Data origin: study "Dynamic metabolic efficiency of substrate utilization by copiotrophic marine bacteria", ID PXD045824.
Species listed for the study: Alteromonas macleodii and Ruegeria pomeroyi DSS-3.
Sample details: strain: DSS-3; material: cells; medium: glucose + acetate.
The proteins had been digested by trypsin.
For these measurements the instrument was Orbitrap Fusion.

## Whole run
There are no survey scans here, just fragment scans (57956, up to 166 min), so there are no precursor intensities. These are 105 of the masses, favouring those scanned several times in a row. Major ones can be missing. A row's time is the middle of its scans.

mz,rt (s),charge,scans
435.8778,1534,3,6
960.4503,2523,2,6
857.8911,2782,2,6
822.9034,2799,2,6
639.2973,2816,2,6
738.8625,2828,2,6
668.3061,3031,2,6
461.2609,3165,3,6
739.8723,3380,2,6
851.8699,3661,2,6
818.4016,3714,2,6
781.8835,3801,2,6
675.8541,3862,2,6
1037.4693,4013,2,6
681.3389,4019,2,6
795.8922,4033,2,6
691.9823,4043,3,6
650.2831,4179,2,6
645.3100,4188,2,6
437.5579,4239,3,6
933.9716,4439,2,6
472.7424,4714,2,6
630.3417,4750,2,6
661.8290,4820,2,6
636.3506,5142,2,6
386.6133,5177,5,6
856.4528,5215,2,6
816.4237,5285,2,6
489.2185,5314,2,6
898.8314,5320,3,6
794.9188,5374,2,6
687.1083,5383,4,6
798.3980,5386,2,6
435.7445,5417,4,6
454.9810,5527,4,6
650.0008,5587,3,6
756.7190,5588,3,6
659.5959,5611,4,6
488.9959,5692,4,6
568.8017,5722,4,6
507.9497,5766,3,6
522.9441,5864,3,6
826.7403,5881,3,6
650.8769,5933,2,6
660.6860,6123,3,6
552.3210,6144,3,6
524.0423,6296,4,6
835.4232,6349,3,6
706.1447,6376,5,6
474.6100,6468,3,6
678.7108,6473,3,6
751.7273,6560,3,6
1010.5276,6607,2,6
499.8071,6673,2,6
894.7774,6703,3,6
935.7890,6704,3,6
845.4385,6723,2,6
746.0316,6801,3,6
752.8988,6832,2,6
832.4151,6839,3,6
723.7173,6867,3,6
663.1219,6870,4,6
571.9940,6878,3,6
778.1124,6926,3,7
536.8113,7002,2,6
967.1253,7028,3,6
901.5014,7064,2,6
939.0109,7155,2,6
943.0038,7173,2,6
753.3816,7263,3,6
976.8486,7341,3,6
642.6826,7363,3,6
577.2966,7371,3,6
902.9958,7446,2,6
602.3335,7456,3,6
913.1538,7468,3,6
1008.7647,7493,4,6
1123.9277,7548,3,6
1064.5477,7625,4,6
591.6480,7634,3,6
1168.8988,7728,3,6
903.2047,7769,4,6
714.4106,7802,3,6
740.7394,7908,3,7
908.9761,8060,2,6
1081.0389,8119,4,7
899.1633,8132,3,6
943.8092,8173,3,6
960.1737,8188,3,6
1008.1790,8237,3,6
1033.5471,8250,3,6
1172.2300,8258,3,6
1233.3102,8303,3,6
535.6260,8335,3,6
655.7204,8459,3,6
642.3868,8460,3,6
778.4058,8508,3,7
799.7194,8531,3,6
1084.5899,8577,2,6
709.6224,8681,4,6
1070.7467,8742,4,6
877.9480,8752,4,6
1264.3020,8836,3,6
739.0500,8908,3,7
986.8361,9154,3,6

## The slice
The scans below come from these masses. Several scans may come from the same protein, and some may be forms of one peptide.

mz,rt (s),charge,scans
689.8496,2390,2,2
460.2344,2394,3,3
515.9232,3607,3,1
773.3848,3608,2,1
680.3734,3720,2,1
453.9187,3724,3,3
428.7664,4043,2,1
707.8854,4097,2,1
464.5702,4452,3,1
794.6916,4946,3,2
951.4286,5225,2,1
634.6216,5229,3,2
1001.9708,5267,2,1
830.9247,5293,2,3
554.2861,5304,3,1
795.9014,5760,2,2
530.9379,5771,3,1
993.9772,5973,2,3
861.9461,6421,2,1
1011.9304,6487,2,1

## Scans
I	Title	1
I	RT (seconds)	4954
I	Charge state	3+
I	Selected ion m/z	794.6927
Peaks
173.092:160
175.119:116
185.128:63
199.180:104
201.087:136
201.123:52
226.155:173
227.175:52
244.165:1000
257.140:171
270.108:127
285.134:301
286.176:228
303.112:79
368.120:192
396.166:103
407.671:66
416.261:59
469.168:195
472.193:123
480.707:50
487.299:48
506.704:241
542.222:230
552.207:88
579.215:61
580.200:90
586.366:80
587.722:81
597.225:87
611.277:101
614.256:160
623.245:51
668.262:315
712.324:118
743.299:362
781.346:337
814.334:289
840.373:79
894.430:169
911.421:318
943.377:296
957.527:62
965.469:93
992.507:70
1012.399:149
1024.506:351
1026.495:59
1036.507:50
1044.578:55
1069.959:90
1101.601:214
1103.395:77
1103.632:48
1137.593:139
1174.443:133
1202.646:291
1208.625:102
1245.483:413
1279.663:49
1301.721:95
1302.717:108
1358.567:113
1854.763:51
Candidate peptides: {"HFEEAEAEC(cam)AAILAQTHDDPK": "99%"}
Peak identities:
m/z 185.128: int. AI
m/z 199.180: int. IL-CO
m/z 201.087: int. EA
m/z 226.155: y2-H2O
m/z 227.175: int. IL
m/z 244.165: y2
m/z 257.140: a2
m/z 285.134: b2
m/z 303.112: int. C(cam)AA
m/z 368.120: int. HDD
m/z 396.166: b3-H2O
m/z 407.671: b7 2+
m/z 469.168: int. THDD
m/z 472.193: b8 2+
m/z 552.207: b9 2+
m/z 587.722: b10 2+
m/z 611.277: y5
m/z 614.256: b5
m/z 623.245: b11 2+
m/z 712.324: y6
m/z 743.299: b6
m/z 814.334: b7
m/z 911.421: y8
m/z 943.377: b8
m/z 1024.506: y9
m/z 1069.959: b19 2+
m/z 1137.593: y10
m/z 1174.443: b10
m/z 1208.625: y11
m/z 1245.483: b11
m/z 1279.663: y12
m/z 1358.567: b12
Probably co-isolated: TAIVTGSNSGIGLGIAR, 2+, precursor 793.95. Ions: b2 173.092, y1 175.119, b3 286.176, y4 416.261, y6 586.366, y11 1044.578, y12 1101.601, y13 1202.646, y14 1301.721

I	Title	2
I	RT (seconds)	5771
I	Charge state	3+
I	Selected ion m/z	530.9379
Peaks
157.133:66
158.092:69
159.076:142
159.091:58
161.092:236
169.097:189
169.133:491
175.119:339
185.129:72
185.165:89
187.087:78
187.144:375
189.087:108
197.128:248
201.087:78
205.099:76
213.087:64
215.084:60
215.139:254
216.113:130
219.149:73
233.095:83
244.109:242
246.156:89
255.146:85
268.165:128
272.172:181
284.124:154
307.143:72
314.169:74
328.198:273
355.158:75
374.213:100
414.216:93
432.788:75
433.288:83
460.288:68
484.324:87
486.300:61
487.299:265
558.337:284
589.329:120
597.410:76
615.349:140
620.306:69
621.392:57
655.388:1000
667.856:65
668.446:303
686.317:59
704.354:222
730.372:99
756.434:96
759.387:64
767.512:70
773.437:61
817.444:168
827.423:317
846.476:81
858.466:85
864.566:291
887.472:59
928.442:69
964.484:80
Candidate peptides: {"SAMTLAEMTPALQAR": "99%"}
Peak identities:
m/z 158.092: y1-NH3
m/z 159.076: b2
m/z 175.119: y1
m/z 246.156: y2
m/z 314.169: int. LAE
m/z 328.198: y6 2+
m/z 374.213: y3
m/z 487.299: y4
m/z 558.337: y5
m/z 655.388: y6
m/z 686.317: b7-H2O
m/z 756.434: y7
m/z 887.472: y8

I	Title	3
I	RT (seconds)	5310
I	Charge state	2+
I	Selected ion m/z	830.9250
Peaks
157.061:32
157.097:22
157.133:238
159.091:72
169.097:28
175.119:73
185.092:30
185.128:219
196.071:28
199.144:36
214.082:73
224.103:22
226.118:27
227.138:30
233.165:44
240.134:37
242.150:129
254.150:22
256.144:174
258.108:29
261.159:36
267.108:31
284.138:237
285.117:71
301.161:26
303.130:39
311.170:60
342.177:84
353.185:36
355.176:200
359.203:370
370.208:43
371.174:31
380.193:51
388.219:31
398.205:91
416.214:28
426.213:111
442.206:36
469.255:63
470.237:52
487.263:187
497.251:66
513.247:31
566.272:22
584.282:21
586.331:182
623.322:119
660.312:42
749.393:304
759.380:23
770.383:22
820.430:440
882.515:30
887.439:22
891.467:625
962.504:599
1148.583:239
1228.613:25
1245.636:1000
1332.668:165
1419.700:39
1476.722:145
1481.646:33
Candidate peptides: {"ALGSSPWAAAYVQPSR": "99%"}
Peak identities:
m/z 157.097: int. SP-CO
m/z 157.133: a2
m/z 159.091: imm. W
m/z 175.119: y1
m/z 185.092: int. SP
m/z 185.128: b2
m/z 226.118: int. QP
m/z 242.150: b3
m/z 256.144: int. PW-CO
m/z 284.138: int. PW
m/z 311.170: b4-H2O
m/z 342.177: y3-NH3
m/z 355.176: int. PWA
m/z 359.203: y3
m/z 371.174: int. SPW
m/z 388.219: a5
m/z 398.205: b5-H2O
m/z 416.214: b5
m/z 426.213: int. PWAA
m/z 442.206: int. SPWA
m/z 469.255: y4-H2O
m/z 470.237: y4-NH3
m/z 487.263: y4
m/z 497.251: int. PWAAA
m/z 586.331: y5
m/z 623.322: y11 2+
m/z 660.312: int. PWAAAY
m/z 749.393: y6
m/z 770.383: b8
m/z 820.430: y7
m/z 891.467: y8
m/z 962.504: y9
m/z 1148.583: y10
m/z 1228.613: y11-NH3
m/z 1245.636: y11
m/z 1332.668: y12
m/z 1419.700: y13
m/z 1476.722: y14

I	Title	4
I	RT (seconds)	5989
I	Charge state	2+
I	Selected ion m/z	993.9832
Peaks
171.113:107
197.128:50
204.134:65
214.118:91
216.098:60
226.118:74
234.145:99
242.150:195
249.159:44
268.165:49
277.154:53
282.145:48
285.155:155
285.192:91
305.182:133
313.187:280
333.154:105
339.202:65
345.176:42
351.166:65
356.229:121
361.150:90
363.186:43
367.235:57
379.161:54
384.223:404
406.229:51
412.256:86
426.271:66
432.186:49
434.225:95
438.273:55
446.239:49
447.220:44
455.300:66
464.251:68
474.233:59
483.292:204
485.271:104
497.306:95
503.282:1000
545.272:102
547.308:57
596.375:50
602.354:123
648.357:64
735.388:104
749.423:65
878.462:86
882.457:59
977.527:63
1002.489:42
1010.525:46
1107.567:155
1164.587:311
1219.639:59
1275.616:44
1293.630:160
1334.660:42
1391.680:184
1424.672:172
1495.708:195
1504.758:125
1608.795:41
Candidate peptides: {"GGTYLAMEGPQFSTLAESK": "90%"}
Peak identities:
m/z 216.098: b3
m/z 234.145: y2
m/z 345.176: y3-H2O
m/z 351.166: a4
m/z 361.150: b4-H2O
m/z 363.186: y3
m/z 379.161: b4
m/z 434.225: y4
m/z 474.233: b5-H2O
m/z 545.272: b6-H2O
m/z 547.308: y5
m/z 648.357: y6
m/z 735.388: y7
m/z 882.457: y8
m/z 1107.567: y10
m/z 1164.587: y11
m/z 1275.616: y12-H2O
m/z 1293.630: y12
m/z 1424.672: y13
m/z 1495.708: y14
m/z 1608.795: y15
Probably co-isolated: AVAAAVLGDGNAVEFVPTTGK, 2+, precursor 994.03. Ions: b2 171.113, y2 204.134, b3 242.150, y3 305.182, b4 313.187, b5 384.223, y4 406.229, b6 483.292, y5 503.282, b7 596.375, y6 602.354, y7 749.423, y8 878.462, y9 977.527, b12 1010.525, y12 1219.639, y13 1334.660, y14 1391.680, y15 1504.758

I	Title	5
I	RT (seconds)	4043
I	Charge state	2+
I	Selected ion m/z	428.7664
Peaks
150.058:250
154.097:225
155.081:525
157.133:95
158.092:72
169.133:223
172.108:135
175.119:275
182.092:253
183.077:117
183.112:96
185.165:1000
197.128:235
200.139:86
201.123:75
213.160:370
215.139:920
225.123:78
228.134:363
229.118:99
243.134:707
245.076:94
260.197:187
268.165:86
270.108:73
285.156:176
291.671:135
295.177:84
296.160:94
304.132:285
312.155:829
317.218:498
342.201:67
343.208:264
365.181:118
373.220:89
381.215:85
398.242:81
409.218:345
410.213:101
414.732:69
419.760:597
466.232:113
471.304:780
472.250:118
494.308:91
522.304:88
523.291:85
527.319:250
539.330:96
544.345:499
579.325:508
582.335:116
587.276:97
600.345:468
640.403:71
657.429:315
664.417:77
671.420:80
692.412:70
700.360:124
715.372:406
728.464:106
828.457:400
Candidate peptides: {"QALNLGLK": "95%"}
Peak identities:
m/z 172.108: a2
m/z 182.092: b2-H2O
m/z 183.077: b2-NH3
m/z 260.197: y2
m/z 285.156: int. NLG
m/z 295.177: b3-H2O
m/z 296.160: b3-NH3
m/z 317.218: y3
m/z 398.242: int. LNLG
m/z 409.218: b4-H2O
m/z 419.760: precursor-H2O 2+
m/z 522.304: b5-H2O
m/z 523.291: b5-NH3
m/z 527.319: y5-NH3
m/z 544.345: y5
m/z 579.325: b6-H2O
m/z 640.403: y6-NH3
m/z 657.429: y6
m/z 692.412: b7-H2O
m/z 728.464: y7
Probably co-isolated: IVLELDEPARK, 3+, precursor 428.25. Ions: b2 213.160, y4 471.304, y5 600.345, y6 715.372, y7 828.457

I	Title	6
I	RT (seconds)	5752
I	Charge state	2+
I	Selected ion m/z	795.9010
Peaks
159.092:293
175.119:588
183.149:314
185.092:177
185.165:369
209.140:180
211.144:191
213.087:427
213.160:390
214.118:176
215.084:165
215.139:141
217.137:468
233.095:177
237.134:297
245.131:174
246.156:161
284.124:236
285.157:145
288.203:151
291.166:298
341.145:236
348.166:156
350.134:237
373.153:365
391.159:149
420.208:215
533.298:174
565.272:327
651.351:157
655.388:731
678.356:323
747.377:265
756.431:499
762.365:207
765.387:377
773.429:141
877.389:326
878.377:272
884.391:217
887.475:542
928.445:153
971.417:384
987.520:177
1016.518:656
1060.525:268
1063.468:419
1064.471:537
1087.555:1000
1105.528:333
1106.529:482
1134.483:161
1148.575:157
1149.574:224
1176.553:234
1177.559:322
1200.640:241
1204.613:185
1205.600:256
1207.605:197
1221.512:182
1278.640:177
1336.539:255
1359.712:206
Same neutral mass as scan 2, in a different charge state and at about the same time. Recurring here: that scan's y1, y2, y6, y7 and y8.
Candidate peptides: {"SAMTLAEMTPALQAR": "99%"}
Peak identities:
m/z 175.119: y1
m/z 246.156: y2
m/z 373.153: b4-H2O
m/z 651.351: y12 2+
m/z 655.388: y6
m/z 756.431: y7
m/z 887.475: y8
m/z 1016.518: y9
m/z 1087.555: y10
m/z 1200.640: y11
Probably co-isolated: AAIDSYSGFFENDR, 2+, precursor 796.35. Ions: y7 884.391, y8 971.417, y9 1134.483, y10 1221.512, y11 1336.539

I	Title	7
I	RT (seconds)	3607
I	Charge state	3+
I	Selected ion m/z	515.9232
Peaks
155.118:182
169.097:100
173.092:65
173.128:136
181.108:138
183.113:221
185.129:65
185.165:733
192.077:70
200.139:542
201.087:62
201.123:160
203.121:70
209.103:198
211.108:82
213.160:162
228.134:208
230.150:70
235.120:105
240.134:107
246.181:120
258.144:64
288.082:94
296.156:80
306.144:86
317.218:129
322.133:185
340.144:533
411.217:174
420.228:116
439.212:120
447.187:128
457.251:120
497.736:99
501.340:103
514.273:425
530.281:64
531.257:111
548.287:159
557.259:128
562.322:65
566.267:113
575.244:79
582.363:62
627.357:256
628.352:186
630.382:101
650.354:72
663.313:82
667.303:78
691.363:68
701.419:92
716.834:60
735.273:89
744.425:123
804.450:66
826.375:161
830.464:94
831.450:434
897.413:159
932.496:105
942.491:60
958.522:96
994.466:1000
Candidate peptides: {"IVMAHPAYDQC(cam)IK": "99%"}
Peak identities:
m/z 185.165: a2
m/z 213.160: b2
m/z 340.144: int. MAH
m/z 420.228: y3
m/z 439.212: int. VMAH
m/z 447.187: int. PAYD
m/z 497.736: y8 2+
m/z 531.257: y4-NH3
m/z 548.287: y4
m/z 557.259: y9-H2O 2+
m/z 566.267: y9 2+
m/z 575.244: int. PAYDQ
m/z 663.313: y5
m/z 667.303: y11 2+
m/z 716.834: y12 2+
m/z 735.273: int. PAYDQC(cam)
m/z 826.375: y6
m/z 897.413: y7
m/z 994.466: y8
Probably co-isolated: NLETKQEAEALAVK, 3+, precursor 515.28. Ions: b2 228.134, y2 246.181, y3 317.218, y5 501.340, y6 630.382, y7 701.419, y8 830.464, y9 958.522

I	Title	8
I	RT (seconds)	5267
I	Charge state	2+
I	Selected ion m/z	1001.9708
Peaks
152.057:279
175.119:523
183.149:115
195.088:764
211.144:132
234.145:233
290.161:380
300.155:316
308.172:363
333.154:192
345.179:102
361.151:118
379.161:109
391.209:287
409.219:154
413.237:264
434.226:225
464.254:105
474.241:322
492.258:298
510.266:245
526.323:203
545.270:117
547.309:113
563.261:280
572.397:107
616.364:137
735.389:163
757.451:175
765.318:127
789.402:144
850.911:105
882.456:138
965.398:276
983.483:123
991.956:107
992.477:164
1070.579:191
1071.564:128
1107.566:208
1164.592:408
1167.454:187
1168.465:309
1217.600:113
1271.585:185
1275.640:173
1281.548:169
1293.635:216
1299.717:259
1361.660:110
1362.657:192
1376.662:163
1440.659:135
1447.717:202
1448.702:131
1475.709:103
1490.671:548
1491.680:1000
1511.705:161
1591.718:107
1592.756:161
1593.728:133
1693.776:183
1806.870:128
Relative to scan 4, the neutral mass is about 15.98 Da heavier. The peaks in common include scan 4's y2, y4, y5, y7, y8, y10, y11 and y12. Shifted by that mass: that scan's y13 to 1440.659, y14 to 1511.705.
Candidate peptides: {"GGTYLAM(ox)EGPQFSTLAESK": "99%"}
Peak identities:
m/z 234.145: y2
m/z 345.179: y3-H2O
m/z 361.151: b4-H2O
m/z 379.161: b4
m/z 434.226: y4
m/z 474.241: b5-H2O
m/z 545.270: b6-H2O
m/z 547.309: y5
m/z 735.389: y7
m/z 882.456: y8
m/z 1107.566: y10
m/z 1164.592: y11
m/z 1293.635: y12
m/z 1376.662: y13-CH4SO
m/z 1440.659: y13
m/z 1511.705: y14
Probably co-isolated: HGLTTPLLSDAESDVC(cam)ER, 2+, precursor 1000.47. Ions: y1 175.119, b2 195.088, b3 308.172, b4 409.219, b5 510.266, y4 563.261, y6 765.318, y8 965.398, y10 1167.454, y13 1490.671, y14 1591.718

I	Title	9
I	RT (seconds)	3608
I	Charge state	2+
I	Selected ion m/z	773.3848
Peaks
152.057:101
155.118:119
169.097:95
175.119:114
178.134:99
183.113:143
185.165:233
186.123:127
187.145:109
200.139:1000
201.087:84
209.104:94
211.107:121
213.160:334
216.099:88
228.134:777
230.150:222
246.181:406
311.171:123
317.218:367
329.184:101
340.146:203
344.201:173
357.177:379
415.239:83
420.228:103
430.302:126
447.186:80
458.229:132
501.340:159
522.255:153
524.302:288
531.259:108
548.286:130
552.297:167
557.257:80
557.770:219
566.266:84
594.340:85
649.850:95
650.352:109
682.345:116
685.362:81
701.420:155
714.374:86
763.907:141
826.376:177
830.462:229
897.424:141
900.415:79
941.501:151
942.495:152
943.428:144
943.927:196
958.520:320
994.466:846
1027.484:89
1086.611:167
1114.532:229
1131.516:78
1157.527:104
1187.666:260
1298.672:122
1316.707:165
The same neutral mass as scan 7, at another charge and at about the same time. Recurring here: that scan's b2, y3, y4, y6, y8 and y9 2+.
Candidate peptides: {"IVMAHPAYDQC(cam)IK": "99%"}
Peak identities:
m/z 185.165: a2
m/z 213.160: b2
m/z 340.146: int. MAH
m/z 344.201: b3
m/z 415.239: b4
m/z 420.228: y3
m/z 447.186: int. PAYD
m/z 524.302: a5
m/z 531.259: y4-NH3
m/z 548.286: y4
m/z 552.297: b5
m/z 557.257: y9-H2O 2+
m/z 566.266: y9 2+
m/z 826.376: y6
m/z 994.466: y8
m/z 1131.516: y9
Probably co-isolated: NLETKQEAEALAVK, 2+, precursor 772.42. Ions: b2 228.134, y2 246.181, y3 317.218, b3 357.177, y4 430.302, y5 501.340, y7 701.420, b6 714.374, y8 830.462, y9 958.520, y10 1086.611, b10 1114.532, y11 1187.666, y12 1316.707

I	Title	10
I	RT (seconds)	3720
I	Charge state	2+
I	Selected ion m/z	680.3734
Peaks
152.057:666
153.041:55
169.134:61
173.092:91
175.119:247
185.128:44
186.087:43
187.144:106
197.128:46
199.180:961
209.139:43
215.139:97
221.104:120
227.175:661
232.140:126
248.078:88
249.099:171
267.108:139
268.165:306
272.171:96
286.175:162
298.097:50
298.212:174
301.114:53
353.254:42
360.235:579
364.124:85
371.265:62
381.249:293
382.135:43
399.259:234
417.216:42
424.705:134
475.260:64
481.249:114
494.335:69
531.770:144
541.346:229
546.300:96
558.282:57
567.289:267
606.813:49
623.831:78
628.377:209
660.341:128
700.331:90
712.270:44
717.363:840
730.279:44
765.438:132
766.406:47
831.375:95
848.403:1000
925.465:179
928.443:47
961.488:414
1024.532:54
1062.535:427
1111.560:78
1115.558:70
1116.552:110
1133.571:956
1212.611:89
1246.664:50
Candidate peptides: {"IIATLMGNADKGR": "99%"}
Peak identities:
m/z 173.092: int. AT
m/z 175.119: y1
m/z 185.128: int. IA
m/z 186.087: int. NA
m/z 187.144: int. TL-CO
m/z 197.128: int. TL-H2O
m/z 199.180: a2
m/z 215.139: int. TL
m/z 227.175: b2
m/z 232.140: y2
m/z 268.165: int. IAT-H2O
m/z 286.175: int. IAT
m/z 298.212: b3
m/z 301.114: int. NAD
m/z 360.235: y3
m/z 371.265: a4
m/z 381.249: b4-H2O
m/z 399.259: b4
m/z 417.216: int. ATLM
m/z 424.705: y8 2+
m/z 475.260: y4
m/z 481.249: y9 2+
m/z 494.335: b5-H2O
m/z 531.770: y10 2+
m/z 546.300: y5
m/z 558.282: y11-H2O 2+
m/z 567.289: y11 2+
m/z 623.831: y12 2+
m/z 660.341: y6
m/z 700.331: y7-NH3
m/z 717.363: y7
m/z 831.375: y8-NH3
m/z 848.403: y8
m/z 961.488: y9
m/z 1062.535: y10
m/z 1115.558: y11-H2O
m/z 1116.552: y11-NH3
m/z 1133.571: y11
m/z 1246.664: y12

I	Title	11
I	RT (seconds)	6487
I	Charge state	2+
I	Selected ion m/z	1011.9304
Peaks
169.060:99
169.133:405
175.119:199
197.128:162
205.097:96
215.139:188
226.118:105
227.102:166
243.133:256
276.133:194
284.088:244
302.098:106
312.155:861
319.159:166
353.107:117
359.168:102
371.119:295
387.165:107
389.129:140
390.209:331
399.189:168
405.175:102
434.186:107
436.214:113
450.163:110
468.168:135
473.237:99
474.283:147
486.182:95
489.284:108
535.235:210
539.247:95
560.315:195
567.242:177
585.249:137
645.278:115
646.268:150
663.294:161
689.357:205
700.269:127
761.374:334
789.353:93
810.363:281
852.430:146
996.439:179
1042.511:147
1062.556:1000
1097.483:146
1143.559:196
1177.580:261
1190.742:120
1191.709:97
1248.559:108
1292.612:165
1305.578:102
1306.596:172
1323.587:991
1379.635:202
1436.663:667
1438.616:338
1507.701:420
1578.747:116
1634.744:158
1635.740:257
Candidate peptides: {"EGDSPVDPETWFQTDKDG": "99%"}
Peak identities:
m/z 169.060: b2-H2O
m/z 284.088: b3-H2O
m/z 302.098: b3
m/z 312.155: int. PVD
m/z 319.159: y3
m/z 371.119: b4-H2O
m/z 389.129: b4
m/z 399.189: int. DSPV
m/z 434.186: y4
m/z 468.168: b5-H2O
m/z 473.237: int. QTDK
m/z 486.182: b5
m/z 535.235: y5
m/z 567.242: b6-H2O
m/z 585.249: b6
m/z 645.278: y6-H2O
m/z 646.268: y6-NH3
m/z 663.294: y6
m/z 700.269: b7
m/z 789.353: int. PETWFQ
m/z 810.363: y7
m/z 996.439: y8
m/z 1097.483: y9
m/z 1305.578: y11-H2O
m/z 1323.587: y11
m/z 1438.616: y12
m/z 1634.744: y14
m/z 1635.740: y14 13C

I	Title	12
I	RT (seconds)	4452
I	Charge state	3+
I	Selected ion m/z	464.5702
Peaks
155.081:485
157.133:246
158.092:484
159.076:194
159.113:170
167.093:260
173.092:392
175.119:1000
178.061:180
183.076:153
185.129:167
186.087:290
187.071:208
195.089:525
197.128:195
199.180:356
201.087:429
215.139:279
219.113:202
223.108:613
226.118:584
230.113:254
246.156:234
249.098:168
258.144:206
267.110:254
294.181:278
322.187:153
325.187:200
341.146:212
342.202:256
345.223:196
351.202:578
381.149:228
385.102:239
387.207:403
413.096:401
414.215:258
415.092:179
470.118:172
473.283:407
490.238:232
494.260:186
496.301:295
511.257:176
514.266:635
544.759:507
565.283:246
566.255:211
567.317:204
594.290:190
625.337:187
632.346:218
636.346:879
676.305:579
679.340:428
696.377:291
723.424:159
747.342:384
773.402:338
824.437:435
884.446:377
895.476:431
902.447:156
Candidate peptides: {"EAIGHADALYGFK": "99%"}
Peak identities:
m/z 173.092: a2
m/z 183.076: b2-H2O
m/z 201.087: b2
m/z 294.181: y2
m/z 351.202: y3
m/z 381.149: int. GHAD
m/z 490.238: b5-H2O
m/z 511.257: y9 2+
m/z 514.266: y4
m/z 676.305: b7-H2O
m/z 747.342: b8-H2O
m/z 884.446: y8
Probably co-isolated: ILDPQVVGEEHYQVAR, 4+, precursor 463.99. Ions: y1 175.119, y2 246.156, b3 342.202, y3 345.223, y4 473.283, b5 567.317, y5 636.346, y6 773.402, y7 902.447

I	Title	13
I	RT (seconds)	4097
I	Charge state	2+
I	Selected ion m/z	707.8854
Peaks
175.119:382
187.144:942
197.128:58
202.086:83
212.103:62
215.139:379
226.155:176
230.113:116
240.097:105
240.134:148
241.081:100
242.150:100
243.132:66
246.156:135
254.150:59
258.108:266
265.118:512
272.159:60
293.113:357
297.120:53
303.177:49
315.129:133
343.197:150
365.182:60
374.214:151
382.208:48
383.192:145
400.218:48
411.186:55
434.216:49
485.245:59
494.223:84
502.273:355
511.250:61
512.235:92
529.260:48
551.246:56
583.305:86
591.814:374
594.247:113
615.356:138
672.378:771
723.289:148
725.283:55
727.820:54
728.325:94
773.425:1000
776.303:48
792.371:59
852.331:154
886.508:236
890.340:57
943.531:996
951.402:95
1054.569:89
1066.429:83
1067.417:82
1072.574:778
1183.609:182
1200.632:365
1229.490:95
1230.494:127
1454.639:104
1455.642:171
Candidate peptides: {"TLQEGLTGIQQAR": "99%"}
Peak identities:
m/z 175.119: y1
m/z 187.144: a2
m/z 197.128: b2-H2O
m/z 215.139: b2
m/z 230.113: int. QE-CO
m/z 240.097: int. QE-H2O
m/z 242.150: int. LQ
m/z 246.156: y2
m/z 254.150: int. GLT-H2O
m/z 258.108: int. QE
m/z 272.159: int. GLT
m/z 297.120: int. QEG-H2O
m/z 315.129: int. QEG
m/z 343.197: b3
m/z 374.214: y3
m/z 400.218: int. TGIQ
m/z 485.245: y4-NH3
m/z 502.273: y4
m/z 511.250: b5-H2O
m/z 512.235: b5-NH3
m/z 529.260: b5
m/z 591.814: y11-H2O 2+
m/z 615.356: y5
m/z 672.378: y6
m/z 773.425: y7
m/z 886.508: y8
m/z 943.531: y9
m/z 1054.569: y10-H2O
m/z 1072.574: y10
m/z 1183.609: y11-NH3
m/z 1200.632: y11
Probably co-isolated: YELEKPKYDVEEC(cam)MQR, 3+, precursor 706.32. Ions: b2 293.113, y2 303.177, y3 434.216, y4 594.247, y5 723.289, y6 852.331, y7 951.402, y8 1066.429, y9 1229.490, y11 1454.639

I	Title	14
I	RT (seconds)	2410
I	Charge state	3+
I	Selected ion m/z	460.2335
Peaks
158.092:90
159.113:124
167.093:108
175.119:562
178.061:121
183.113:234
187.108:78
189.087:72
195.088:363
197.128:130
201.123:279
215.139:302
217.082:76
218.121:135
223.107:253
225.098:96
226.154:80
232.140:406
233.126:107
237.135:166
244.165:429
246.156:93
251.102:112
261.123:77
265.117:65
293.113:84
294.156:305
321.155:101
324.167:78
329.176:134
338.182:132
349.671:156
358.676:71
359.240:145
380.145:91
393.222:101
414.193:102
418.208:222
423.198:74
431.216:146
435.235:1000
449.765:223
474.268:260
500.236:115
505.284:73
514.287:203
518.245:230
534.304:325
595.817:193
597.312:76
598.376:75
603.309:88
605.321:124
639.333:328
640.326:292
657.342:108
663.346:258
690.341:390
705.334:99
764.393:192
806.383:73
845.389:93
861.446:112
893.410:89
Candidate peptides: {"GHVHSPTEVPYR": "99%"}
Peak identities:
m/z 158.092: y1-NH3
m/z 167.093: a2
m/z 175.119: y1
m/z 195.088: b2
m/z 197.128: int. VP
m/z 218.121: y3 2+
m/z 225.098: int. HS
m/z 237.135: int. HV
m/z 261.123: int. PY
m/z 294.156: b3
m/z 321.155: y2-NH3
m/z 324.167: int. VHS
m/z 338.182: y2
m/z 349.671: b7-H2O 2+
m/z 358.676: b7 2+
m/z 414.193: b8-H2O 2+
m/z 418.208: y3-NH3
m/z 423.198: b8 2+
m/z 431.216: b4
m/z 435.235: y3
m/z 500.236: b5-H2O
m/z 518.245: b5
m/z 534.304: y4
m/z 663.346: y5
m/z 764.393: y6
m/z 845.389: b8
m/z 861.446: y7

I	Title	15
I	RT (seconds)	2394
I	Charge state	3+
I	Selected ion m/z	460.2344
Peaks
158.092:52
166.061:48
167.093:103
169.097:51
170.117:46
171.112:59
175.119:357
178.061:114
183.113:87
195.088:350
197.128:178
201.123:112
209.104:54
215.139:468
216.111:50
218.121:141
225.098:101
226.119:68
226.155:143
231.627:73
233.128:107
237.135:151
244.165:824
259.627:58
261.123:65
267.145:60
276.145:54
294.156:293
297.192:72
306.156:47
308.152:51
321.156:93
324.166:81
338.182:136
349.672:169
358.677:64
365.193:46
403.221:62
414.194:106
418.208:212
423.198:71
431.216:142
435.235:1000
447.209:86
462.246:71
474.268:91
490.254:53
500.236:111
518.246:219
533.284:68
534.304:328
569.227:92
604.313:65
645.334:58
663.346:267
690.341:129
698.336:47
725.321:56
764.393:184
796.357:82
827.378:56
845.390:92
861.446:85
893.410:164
Same precursor as scan 14 and at about the same time. Recurring here: that scan's y1, y2, y3, y3 2+, y4, y5, y6 and y7.
Candidate peptides: {"GHVHSPTEVPYR": "99%"}
Peak identities:
m/z 158.092: y1-NH3
m/z 167.093: a2
m/z 175.119: y1
m/z 195.088: b2
m/z 197.128: int. VP
m/z 216.111: b4 2+
m/z 218.121: y3 2+
m/z 225.098: int. HS
m/z 233.128: int. PY-CO
m/z 237.135: int. HV
m/z 259.627: b5 2+
m/z 261.123: int. PY
m/z 276.145: b3-H2O
m/z 294.156: b3
m/z 306.156: int. VHS-H2O
m/z 308.152: b6 2+
m/z 321.156: y2-NH3
m/z 324.166: int. VHS
m/z 338.182: y2
m/z 349.672: b7-H2O 2+
m/z 358.677: b7 2+
m/z 403.221: a4
m/z 414.194: b8-H2O 2+
m/z 418.208: y3-NH3
m/z 423.198: b8 2+
m/z 431.216: b4
m/z 435.235: y3
m/z 490.254: a5
m/z 500.236: b5-H2O
m/z 518.246: b5
m/z 534.304: y4
m/z 645.334: y5-H2O
m/z 663.346: y5
m/z 698.336: b7-H2O
m/z 764.393: y6
m/z 827.378: b8-H2O
m/z 845.390: b8
m/z 861.446: y7

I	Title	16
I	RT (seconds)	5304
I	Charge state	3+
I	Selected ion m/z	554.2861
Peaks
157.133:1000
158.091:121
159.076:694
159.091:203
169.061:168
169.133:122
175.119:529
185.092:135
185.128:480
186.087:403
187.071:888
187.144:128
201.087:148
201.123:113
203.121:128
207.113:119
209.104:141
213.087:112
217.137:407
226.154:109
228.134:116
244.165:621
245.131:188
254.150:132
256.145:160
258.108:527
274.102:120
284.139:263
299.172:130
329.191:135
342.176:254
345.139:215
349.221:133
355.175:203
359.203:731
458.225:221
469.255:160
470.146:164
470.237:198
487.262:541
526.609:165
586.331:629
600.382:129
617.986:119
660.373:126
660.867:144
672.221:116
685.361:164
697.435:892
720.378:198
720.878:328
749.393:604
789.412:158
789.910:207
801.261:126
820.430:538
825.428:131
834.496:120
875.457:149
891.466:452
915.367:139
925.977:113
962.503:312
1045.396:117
Same neutral mass as scan 3, in a different charge state and at about the same time. Shared peaks include that scan's y1, y3, y4, y5, y6, y7, y8 and y9.
Candidate peptides: {"ALGSSPWAAAYVQPSR": "99%"}
Peak identities:
m/z 157.133: a2
m/z 158.091: y1-NH3
m/z 159.091: imm. W
m/z 175.119: y1
m/z 185.128: b2
m/z 342.176: y3-NH3
m/z 355.175: int. PWA
m/z 359.203: y3
m/z 469.255: y4-H2O
m/z 470.237: y4-NH3
m/z 487.262: y4
m/z 586.331: y5
m/z 749.393: y6
m/z 820.430: y7
m/z 891.466: y8
m/z 962.503: y9
Probably co-isolated: ISGEALMGDQGFGLHPPTVKR, 4+, precursor 553.29. Ions: b2 201.123, b5 458.225, y5 600.382, y6 697.435, y7 834.496

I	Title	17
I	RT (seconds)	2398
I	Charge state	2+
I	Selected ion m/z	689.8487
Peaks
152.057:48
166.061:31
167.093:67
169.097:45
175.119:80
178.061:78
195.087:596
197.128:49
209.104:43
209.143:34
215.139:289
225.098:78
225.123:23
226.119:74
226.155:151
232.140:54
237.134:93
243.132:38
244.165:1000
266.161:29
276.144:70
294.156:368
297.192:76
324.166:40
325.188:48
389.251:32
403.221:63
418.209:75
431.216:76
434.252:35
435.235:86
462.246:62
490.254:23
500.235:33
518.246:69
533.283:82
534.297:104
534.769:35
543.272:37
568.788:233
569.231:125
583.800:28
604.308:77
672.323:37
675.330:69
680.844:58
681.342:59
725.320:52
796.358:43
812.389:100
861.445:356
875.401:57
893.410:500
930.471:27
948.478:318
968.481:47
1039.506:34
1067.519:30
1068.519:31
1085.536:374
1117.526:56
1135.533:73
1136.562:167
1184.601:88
Same neutral mass as scan 15, at another charge and at about the same time. The peaks in common include scan 15's b2, b3, b4, b5, y1, y3, y4 and y7.
Candidate peptides: {"GHVHSPTEVPYR": "99%"}
Peak identities:
m/z 167.093: a2
m/z 175.119: y1
m/z 195.087: b2
m/z 197.128: int. VP
m/z 225.098: int. HS
m/z 237.134: int. HV
m/z 266.161: a3
m/z 276.144: b3-H2O
m/z 294.156: b3
m/z 324.166: int. VHS
m/z 403.221: a4
m/z 418.209: y3-NH3
m/z 431.216: b4
m/z 435.235: y3
m/z 490.254: a5
m/z 500.235: b5-H2O
m/z 518.246: b5
m/z 534.297: y4
m/z 543.272: y9 2+
m/z 583.800: y10-H2O 2+
m/z 680.844: precursor-H2O 2+
m/z 681.342: precursor-H2O 2+ 13C
m/z 861.445: y7
m/z 930.471: y8-H2O
m/z 948.478: y8
m/z 1067.519: y9-H2O
m/z 1068.519: y9-NH3
m/z 1085.536: y9
m/z 1184.601: y10
Probably co-isolated: EIPAGVHAASSDPK, 2+, precursor 689.85. Ions: b2 243.132, y2 244.165, y7 675.330, y8 812.389, y10 968.481, b12 1135.533, y12 1136.562

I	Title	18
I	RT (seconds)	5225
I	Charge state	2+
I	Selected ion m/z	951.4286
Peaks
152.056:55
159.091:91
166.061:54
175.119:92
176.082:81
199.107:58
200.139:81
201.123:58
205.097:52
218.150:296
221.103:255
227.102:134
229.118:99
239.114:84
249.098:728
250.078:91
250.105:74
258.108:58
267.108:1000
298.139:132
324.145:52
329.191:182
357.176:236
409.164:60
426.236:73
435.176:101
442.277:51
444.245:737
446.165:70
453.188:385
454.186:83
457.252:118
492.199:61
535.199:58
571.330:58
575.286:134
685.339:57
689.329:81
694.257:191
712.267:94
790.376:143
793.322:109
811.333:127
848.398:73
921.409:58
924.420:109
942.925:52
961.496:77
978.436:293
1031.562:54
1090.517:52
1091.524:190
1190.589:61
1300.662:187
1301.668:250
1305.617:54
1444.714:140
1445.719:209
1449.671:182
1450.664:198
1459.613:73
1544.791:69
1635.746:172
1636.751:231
Candidate peptides: {"EHWGSDVIGMTNMPEAK": "99%"}
Peak identities:
m/z 159.091: imm. W
m/z 199.107: int. PE-CO
m/z 200.139: y2-H2O
m/z 201.123: y2-NH3
m/z 218.150: y2
m/z 227.102: int. PE
m/z 239.114: a2
m/z 249.098: b2-H2O
m/z 267.108: b2
m/z 298.139: int. PEA
m/z 324.145: int. HW
m/z 426.236: y4-H2O
m/z 435.176: b3-H2O
m/z 444.245: y4
m/z 446.165: int. WGSD
m/z 453.188: b3
m/z 492.199: b4-H2O
m/z 575.286: y5
m/z 689.329: y6
m/z 694.257: b6-H2O
m/z 712.267: b6
m/z 790.376: y7
m/z 793.322: b7-H2O
m/z 811.333: b7
m/z 921.409: y8
m/z 924.420: b8
m/z 978.436: y9
m/z 1091.524: y10
m/z 1190.589: y11
m/z 1305.617: y12
m/z 1449.671: y14
m/z 1450.664: y14 13C
m/z 1635.746: y15
m/z 1636.751: y15 13C
Probably co-isolated: VEQVGSPLELYNNPANR, 2+, precursor 950.48. Ions: y1 175.119, b2 229.118, b3 357.176, y4 457.252, y6 685.339, y7 848.398, y11 1300.662, y13 1444.714

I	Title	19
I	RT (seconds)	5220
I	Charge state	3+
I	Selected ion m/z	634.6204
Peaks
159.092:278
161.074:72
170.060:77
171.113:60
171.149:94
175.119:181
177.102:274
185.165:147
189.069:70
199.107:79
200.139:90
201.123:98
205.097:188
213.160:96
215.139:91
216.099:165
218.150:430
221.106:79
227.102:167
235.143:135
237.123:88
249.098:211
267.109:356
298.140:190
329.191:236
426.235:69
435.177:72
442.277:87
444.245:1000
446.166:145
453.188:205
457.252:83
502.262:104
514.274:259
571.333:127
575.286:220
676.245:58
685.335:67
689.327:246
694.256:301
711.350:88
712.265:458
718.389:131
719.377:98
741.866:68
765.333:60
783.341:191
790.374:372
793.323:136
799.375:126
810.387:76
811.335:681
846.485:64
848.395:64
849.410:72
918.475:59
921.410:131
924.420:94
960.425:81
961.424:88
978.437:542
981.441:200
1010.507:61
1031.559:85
Same neutral mass as scan 18, in a different charge state and at about the same time. Recurring here: that scan's b8, y2, y4, y5, y6, y7, y8 and y9.
Candidate peptides: {"EHWGSDVIGMTNMPEAK": "99%"}
Peak identities:
m/z 159.092: imm. W
m/z 161.074: int. GM-CO
m/z 171.113: int. IG
m/z 185.165: int. VI-CO
m/z 189.069: int. GM
m/z 199.107: int. PE-CO
m/z 200.139: y2-H2O
m/z 201.123: y2-NH3
m/z 213.160: int. VI
m/z 216.099: int. TN
m/z 218.150: y2
m/z 227.102: int. PE
m/z 249.098: b2-H2O
m/z 267.109: b2
m/z 298.140: int. PEA
m/z 426.235: y4-H2O
m/z 435.177: b3-H2O
m/z 444.245: y4
m/z 446.166: int. WGSD
m/z 453.188: b3
m/z 575.286: y5
m/z 689.327: y6
m/z 694.256: b6-H2O
m/z 712.265: b6
m/z 783.341: a7
m/z 790.374: y7
m/z 793.323: b7-H2O
m/z 811.335: b7
m/z 921.410: y8
m/z 924.420: b8
m/z 960.425: y9-H2O
m/z 961.424: y9-H2O 13C
m/z 978.437: y9
m/z 981.441: b9

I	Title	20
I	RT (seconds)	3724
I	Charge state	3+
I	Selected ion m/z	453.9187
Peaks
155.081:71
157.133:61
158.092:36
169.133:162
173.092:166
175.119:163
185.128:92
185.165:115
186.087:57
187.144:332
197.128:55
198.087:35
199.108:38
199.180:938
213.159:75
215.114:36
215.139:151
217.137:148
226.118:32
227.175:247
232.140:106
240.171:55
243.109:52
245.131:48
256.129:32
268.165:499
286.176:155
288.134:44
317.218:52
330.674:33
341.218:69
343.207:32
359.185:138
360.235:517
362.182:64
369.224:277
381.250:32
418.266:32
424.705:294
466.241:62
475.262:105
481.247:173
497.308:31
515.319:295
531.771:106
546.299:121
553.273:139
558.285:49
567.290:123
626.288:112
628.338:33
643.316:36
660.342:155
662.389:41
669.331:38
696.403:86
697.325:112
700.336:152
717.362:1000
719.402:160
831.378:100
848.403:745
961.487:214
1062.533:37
Same neutral mass as scan 10, at another charge and at about the same time. The peaks in common include scan 10's y7, y8, y8 2+, y9, y9 2+, y10, y10 2+ and y11 2+.
Candidate peptides: {"IIATLMGNADKGR": "99%"}
Peak identities:
m/z 155.081: int. AT-H2O
m/z 157.133: int. IA-CO
m/z 158.092: y1-NH3
m/z 173.092: int. AT
m/z 175.119: y1
m/z 185.128: int. IA
m/z 187.144: int. TL-CO
m/z 197.128: int. TL-H2O
m/z 199.180: a2
m/z 215.114: y2-NH3
m/z 215.139: int. TL
m/z 217.137: int. LM-CO
m/z 227.175: b2
m/z 232.140: y2
m/z 245.131: int. LM
m/z 268.165: int. IAT-H2O
m/z 286.176: int. IAT
m/z 330.674: y6 2+
m/z 343.207: y3-NH3
m/z 359.185: y7 2+
m/z 360.235: y3
m/z 381.250: b4-H2O
m/z 424.705: y8 2+
m/z 475.262: y4
m/z 481.247: y9 2+
m/z 531.771: y10 2+
m/z 546.299: y5
m/z 558.285: y11-H2O 2+
m/z 567.290: y11 2+
m/z 643.316: y6-NH3
m/z 660.342: y6
m/z 700.336: y7-NH3
m/z 717.362: y7
m/z 831.378: y8-NH3
m/z 848.403: y8
m/z 961.487: y9
m/z 1062.533: y10
Probably co-isolated: GGAGFPTGLK, 2+, precursor 452.75. Ions: b3 186.087, b4 243.109, y3 317.218, y4 418.266, y5 515.319, y6 662.389

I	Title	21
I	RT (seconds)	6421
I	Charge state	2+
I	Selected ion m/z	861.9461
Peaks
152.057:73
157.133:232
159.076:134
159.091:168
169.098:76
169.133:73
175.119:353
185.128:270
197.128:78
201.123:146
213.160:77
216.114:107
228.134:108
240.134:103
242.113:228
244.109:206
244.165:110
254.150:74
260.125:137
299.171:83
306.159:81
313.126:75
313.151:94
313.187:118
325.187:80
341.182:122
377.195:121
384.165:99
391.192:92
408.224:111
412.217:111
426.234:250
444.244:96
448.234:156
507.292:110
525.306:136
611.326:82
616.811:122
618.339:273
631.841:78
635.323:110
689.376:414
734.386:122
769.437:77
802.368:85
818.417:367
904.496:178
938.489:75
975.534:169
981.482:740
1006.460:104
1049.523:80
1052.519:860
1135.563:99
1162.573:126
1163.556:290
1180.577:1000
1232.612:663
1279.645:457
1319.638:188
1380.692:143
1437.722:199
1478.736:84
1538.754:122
Candidate peptides: {"ALTGTVQAYEAGLAAMR": "99%"}
Peak identities:
m/z 157.133: a2
m/z 159.076: int. TG
m/z 175.119: y1
m/z 185.128: b2
m/z 201.123: int. TV
m/z 228.134: int. VQ
m/z 242.113: int. TGT-H2O
m/z 260.125: int. TGT
m/z 299.171: int. VQA
m/z 306.159: y2
m/z 313.187: int. AGLA
m/z 325.187: b4-H2O
m/z 377.195: y3
m/z 426.234: b5-H2O
m/z 444.244: b5
m/z 448.234: y4
m/z 525.306: b6-H2O
m/z 618.339: y6
m/z 689.376: y7
m/z 818.417: y8
m/z 981.482: y9
m/z 1052.519: y10
m/z 1162.573: b12
m/z 1163.556: y11-NH3
m/z 1180.577: y11
m/z 1279.645: y12
m/z 1380.692: y13
m/z 1437.722: y14
m/z 1538.754: y15
Probably co-isolated: GWSASPC(cam)AGLVMLSER, 2+, precursor 860.91. Ions: b2 244.109, y3 391.192, y6 734.386, y8 904.496, y9 975.534, y10 1135.563, y11 1232.612, y12 1319.638

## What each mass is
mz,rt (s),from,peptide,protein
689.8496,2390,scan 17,GHVHSPTEVPYR,mtaP
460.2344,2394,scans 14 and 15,GHVHSPTEVPYR,mtaP
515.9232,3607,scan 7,IVMAHPAYDQC(cam)IK,glyQ
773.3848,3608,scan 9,IVMAHPAYDQC(cam)IK,glyQ
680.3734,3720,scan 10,IIATLMGNADKGR,mtaP
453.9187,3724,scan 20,IIATLMGNADKGR,mtaP
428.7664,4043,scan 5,QALNLGLK,Ornithine cyclodeaminase/mu-crystallin family protein (Q5LL80)
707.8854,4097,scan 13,TLQEGLTGIQQAR,Peptidase M23 domain-containing protein (Q5LLW0)
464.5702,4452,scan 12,EAIGHADALYGFK,Ornithine cyclodeaminase/mu-crystallin family protein (Q5LL80)
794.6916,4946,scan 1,HFEEAEAEC(cam)AAILAQTHDDPK,glyQ
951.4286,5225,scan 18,EHWGSDVIGMTNMPEAK,mtaP
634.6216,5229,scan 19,EHWGSDVIGMTNMPEAK,mtaP
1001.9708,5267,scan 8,GGTYLAM(ox)EGPQFSTLAESK,mtaP
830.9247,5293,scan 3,ALGSSPWAAAYVQPSR,glyQ
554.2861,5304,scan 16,ALGSSPWAAAYVQPSR,glyQ
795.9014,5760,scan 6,SAMTLAEMTPALQAR,Peptidase M23 domain-containing protein (Q5LLW0)
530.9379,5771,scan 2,SAMTLAEMTPALQAR,Peptidase M23 domain-containing protein (Q5LLW0)
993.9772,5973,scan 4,GGTYLAMEGPQFSTLAESK,mtaP
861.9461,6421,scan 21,ALTGTVQAYEAGLAAMR,Peptidase M23 domain-containing protein (Q5LLW0)
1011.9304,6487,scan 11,EGDSPVDPETWFQTDKDG,Peptidase M23 domain-containing protein (Q5LLW0)

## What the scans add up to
- Scans 1, 3, 7, 9 and 16: 3 peptides of Glycine--tRNA ligase alpha subunit (glyQ, Q5LTQ8). These scans cover residues 51-66, 226-246 and 251-263 of its 311 residues.
- Scans 2, 6, 11, 13 and 21: 4 peptides of Peptidase M23 domain-containing protein (SPO3811, Q5LLW0). These scans cover residues 54-70, 125-139, 163-175 and 361-378 of its 378 residues.
- Scans 4, 8, 10, 14, 15, 17, 18, 19 and 20: 4 peptides of S-methyl-5'-thioadenosine phosphorylase (mtaP, Q5LNZ2). These scans cover residues 58-69, 155-173, 177-193 and 226-238 of its 290 residues.
- Scans 5 and 12: 2 peptides of Ornithine cyclodeaminase/mu-crystallin family protein (SPOA0147, Q5LL80). These scans cover residues 14-26 and 32-39 of its 292 residues.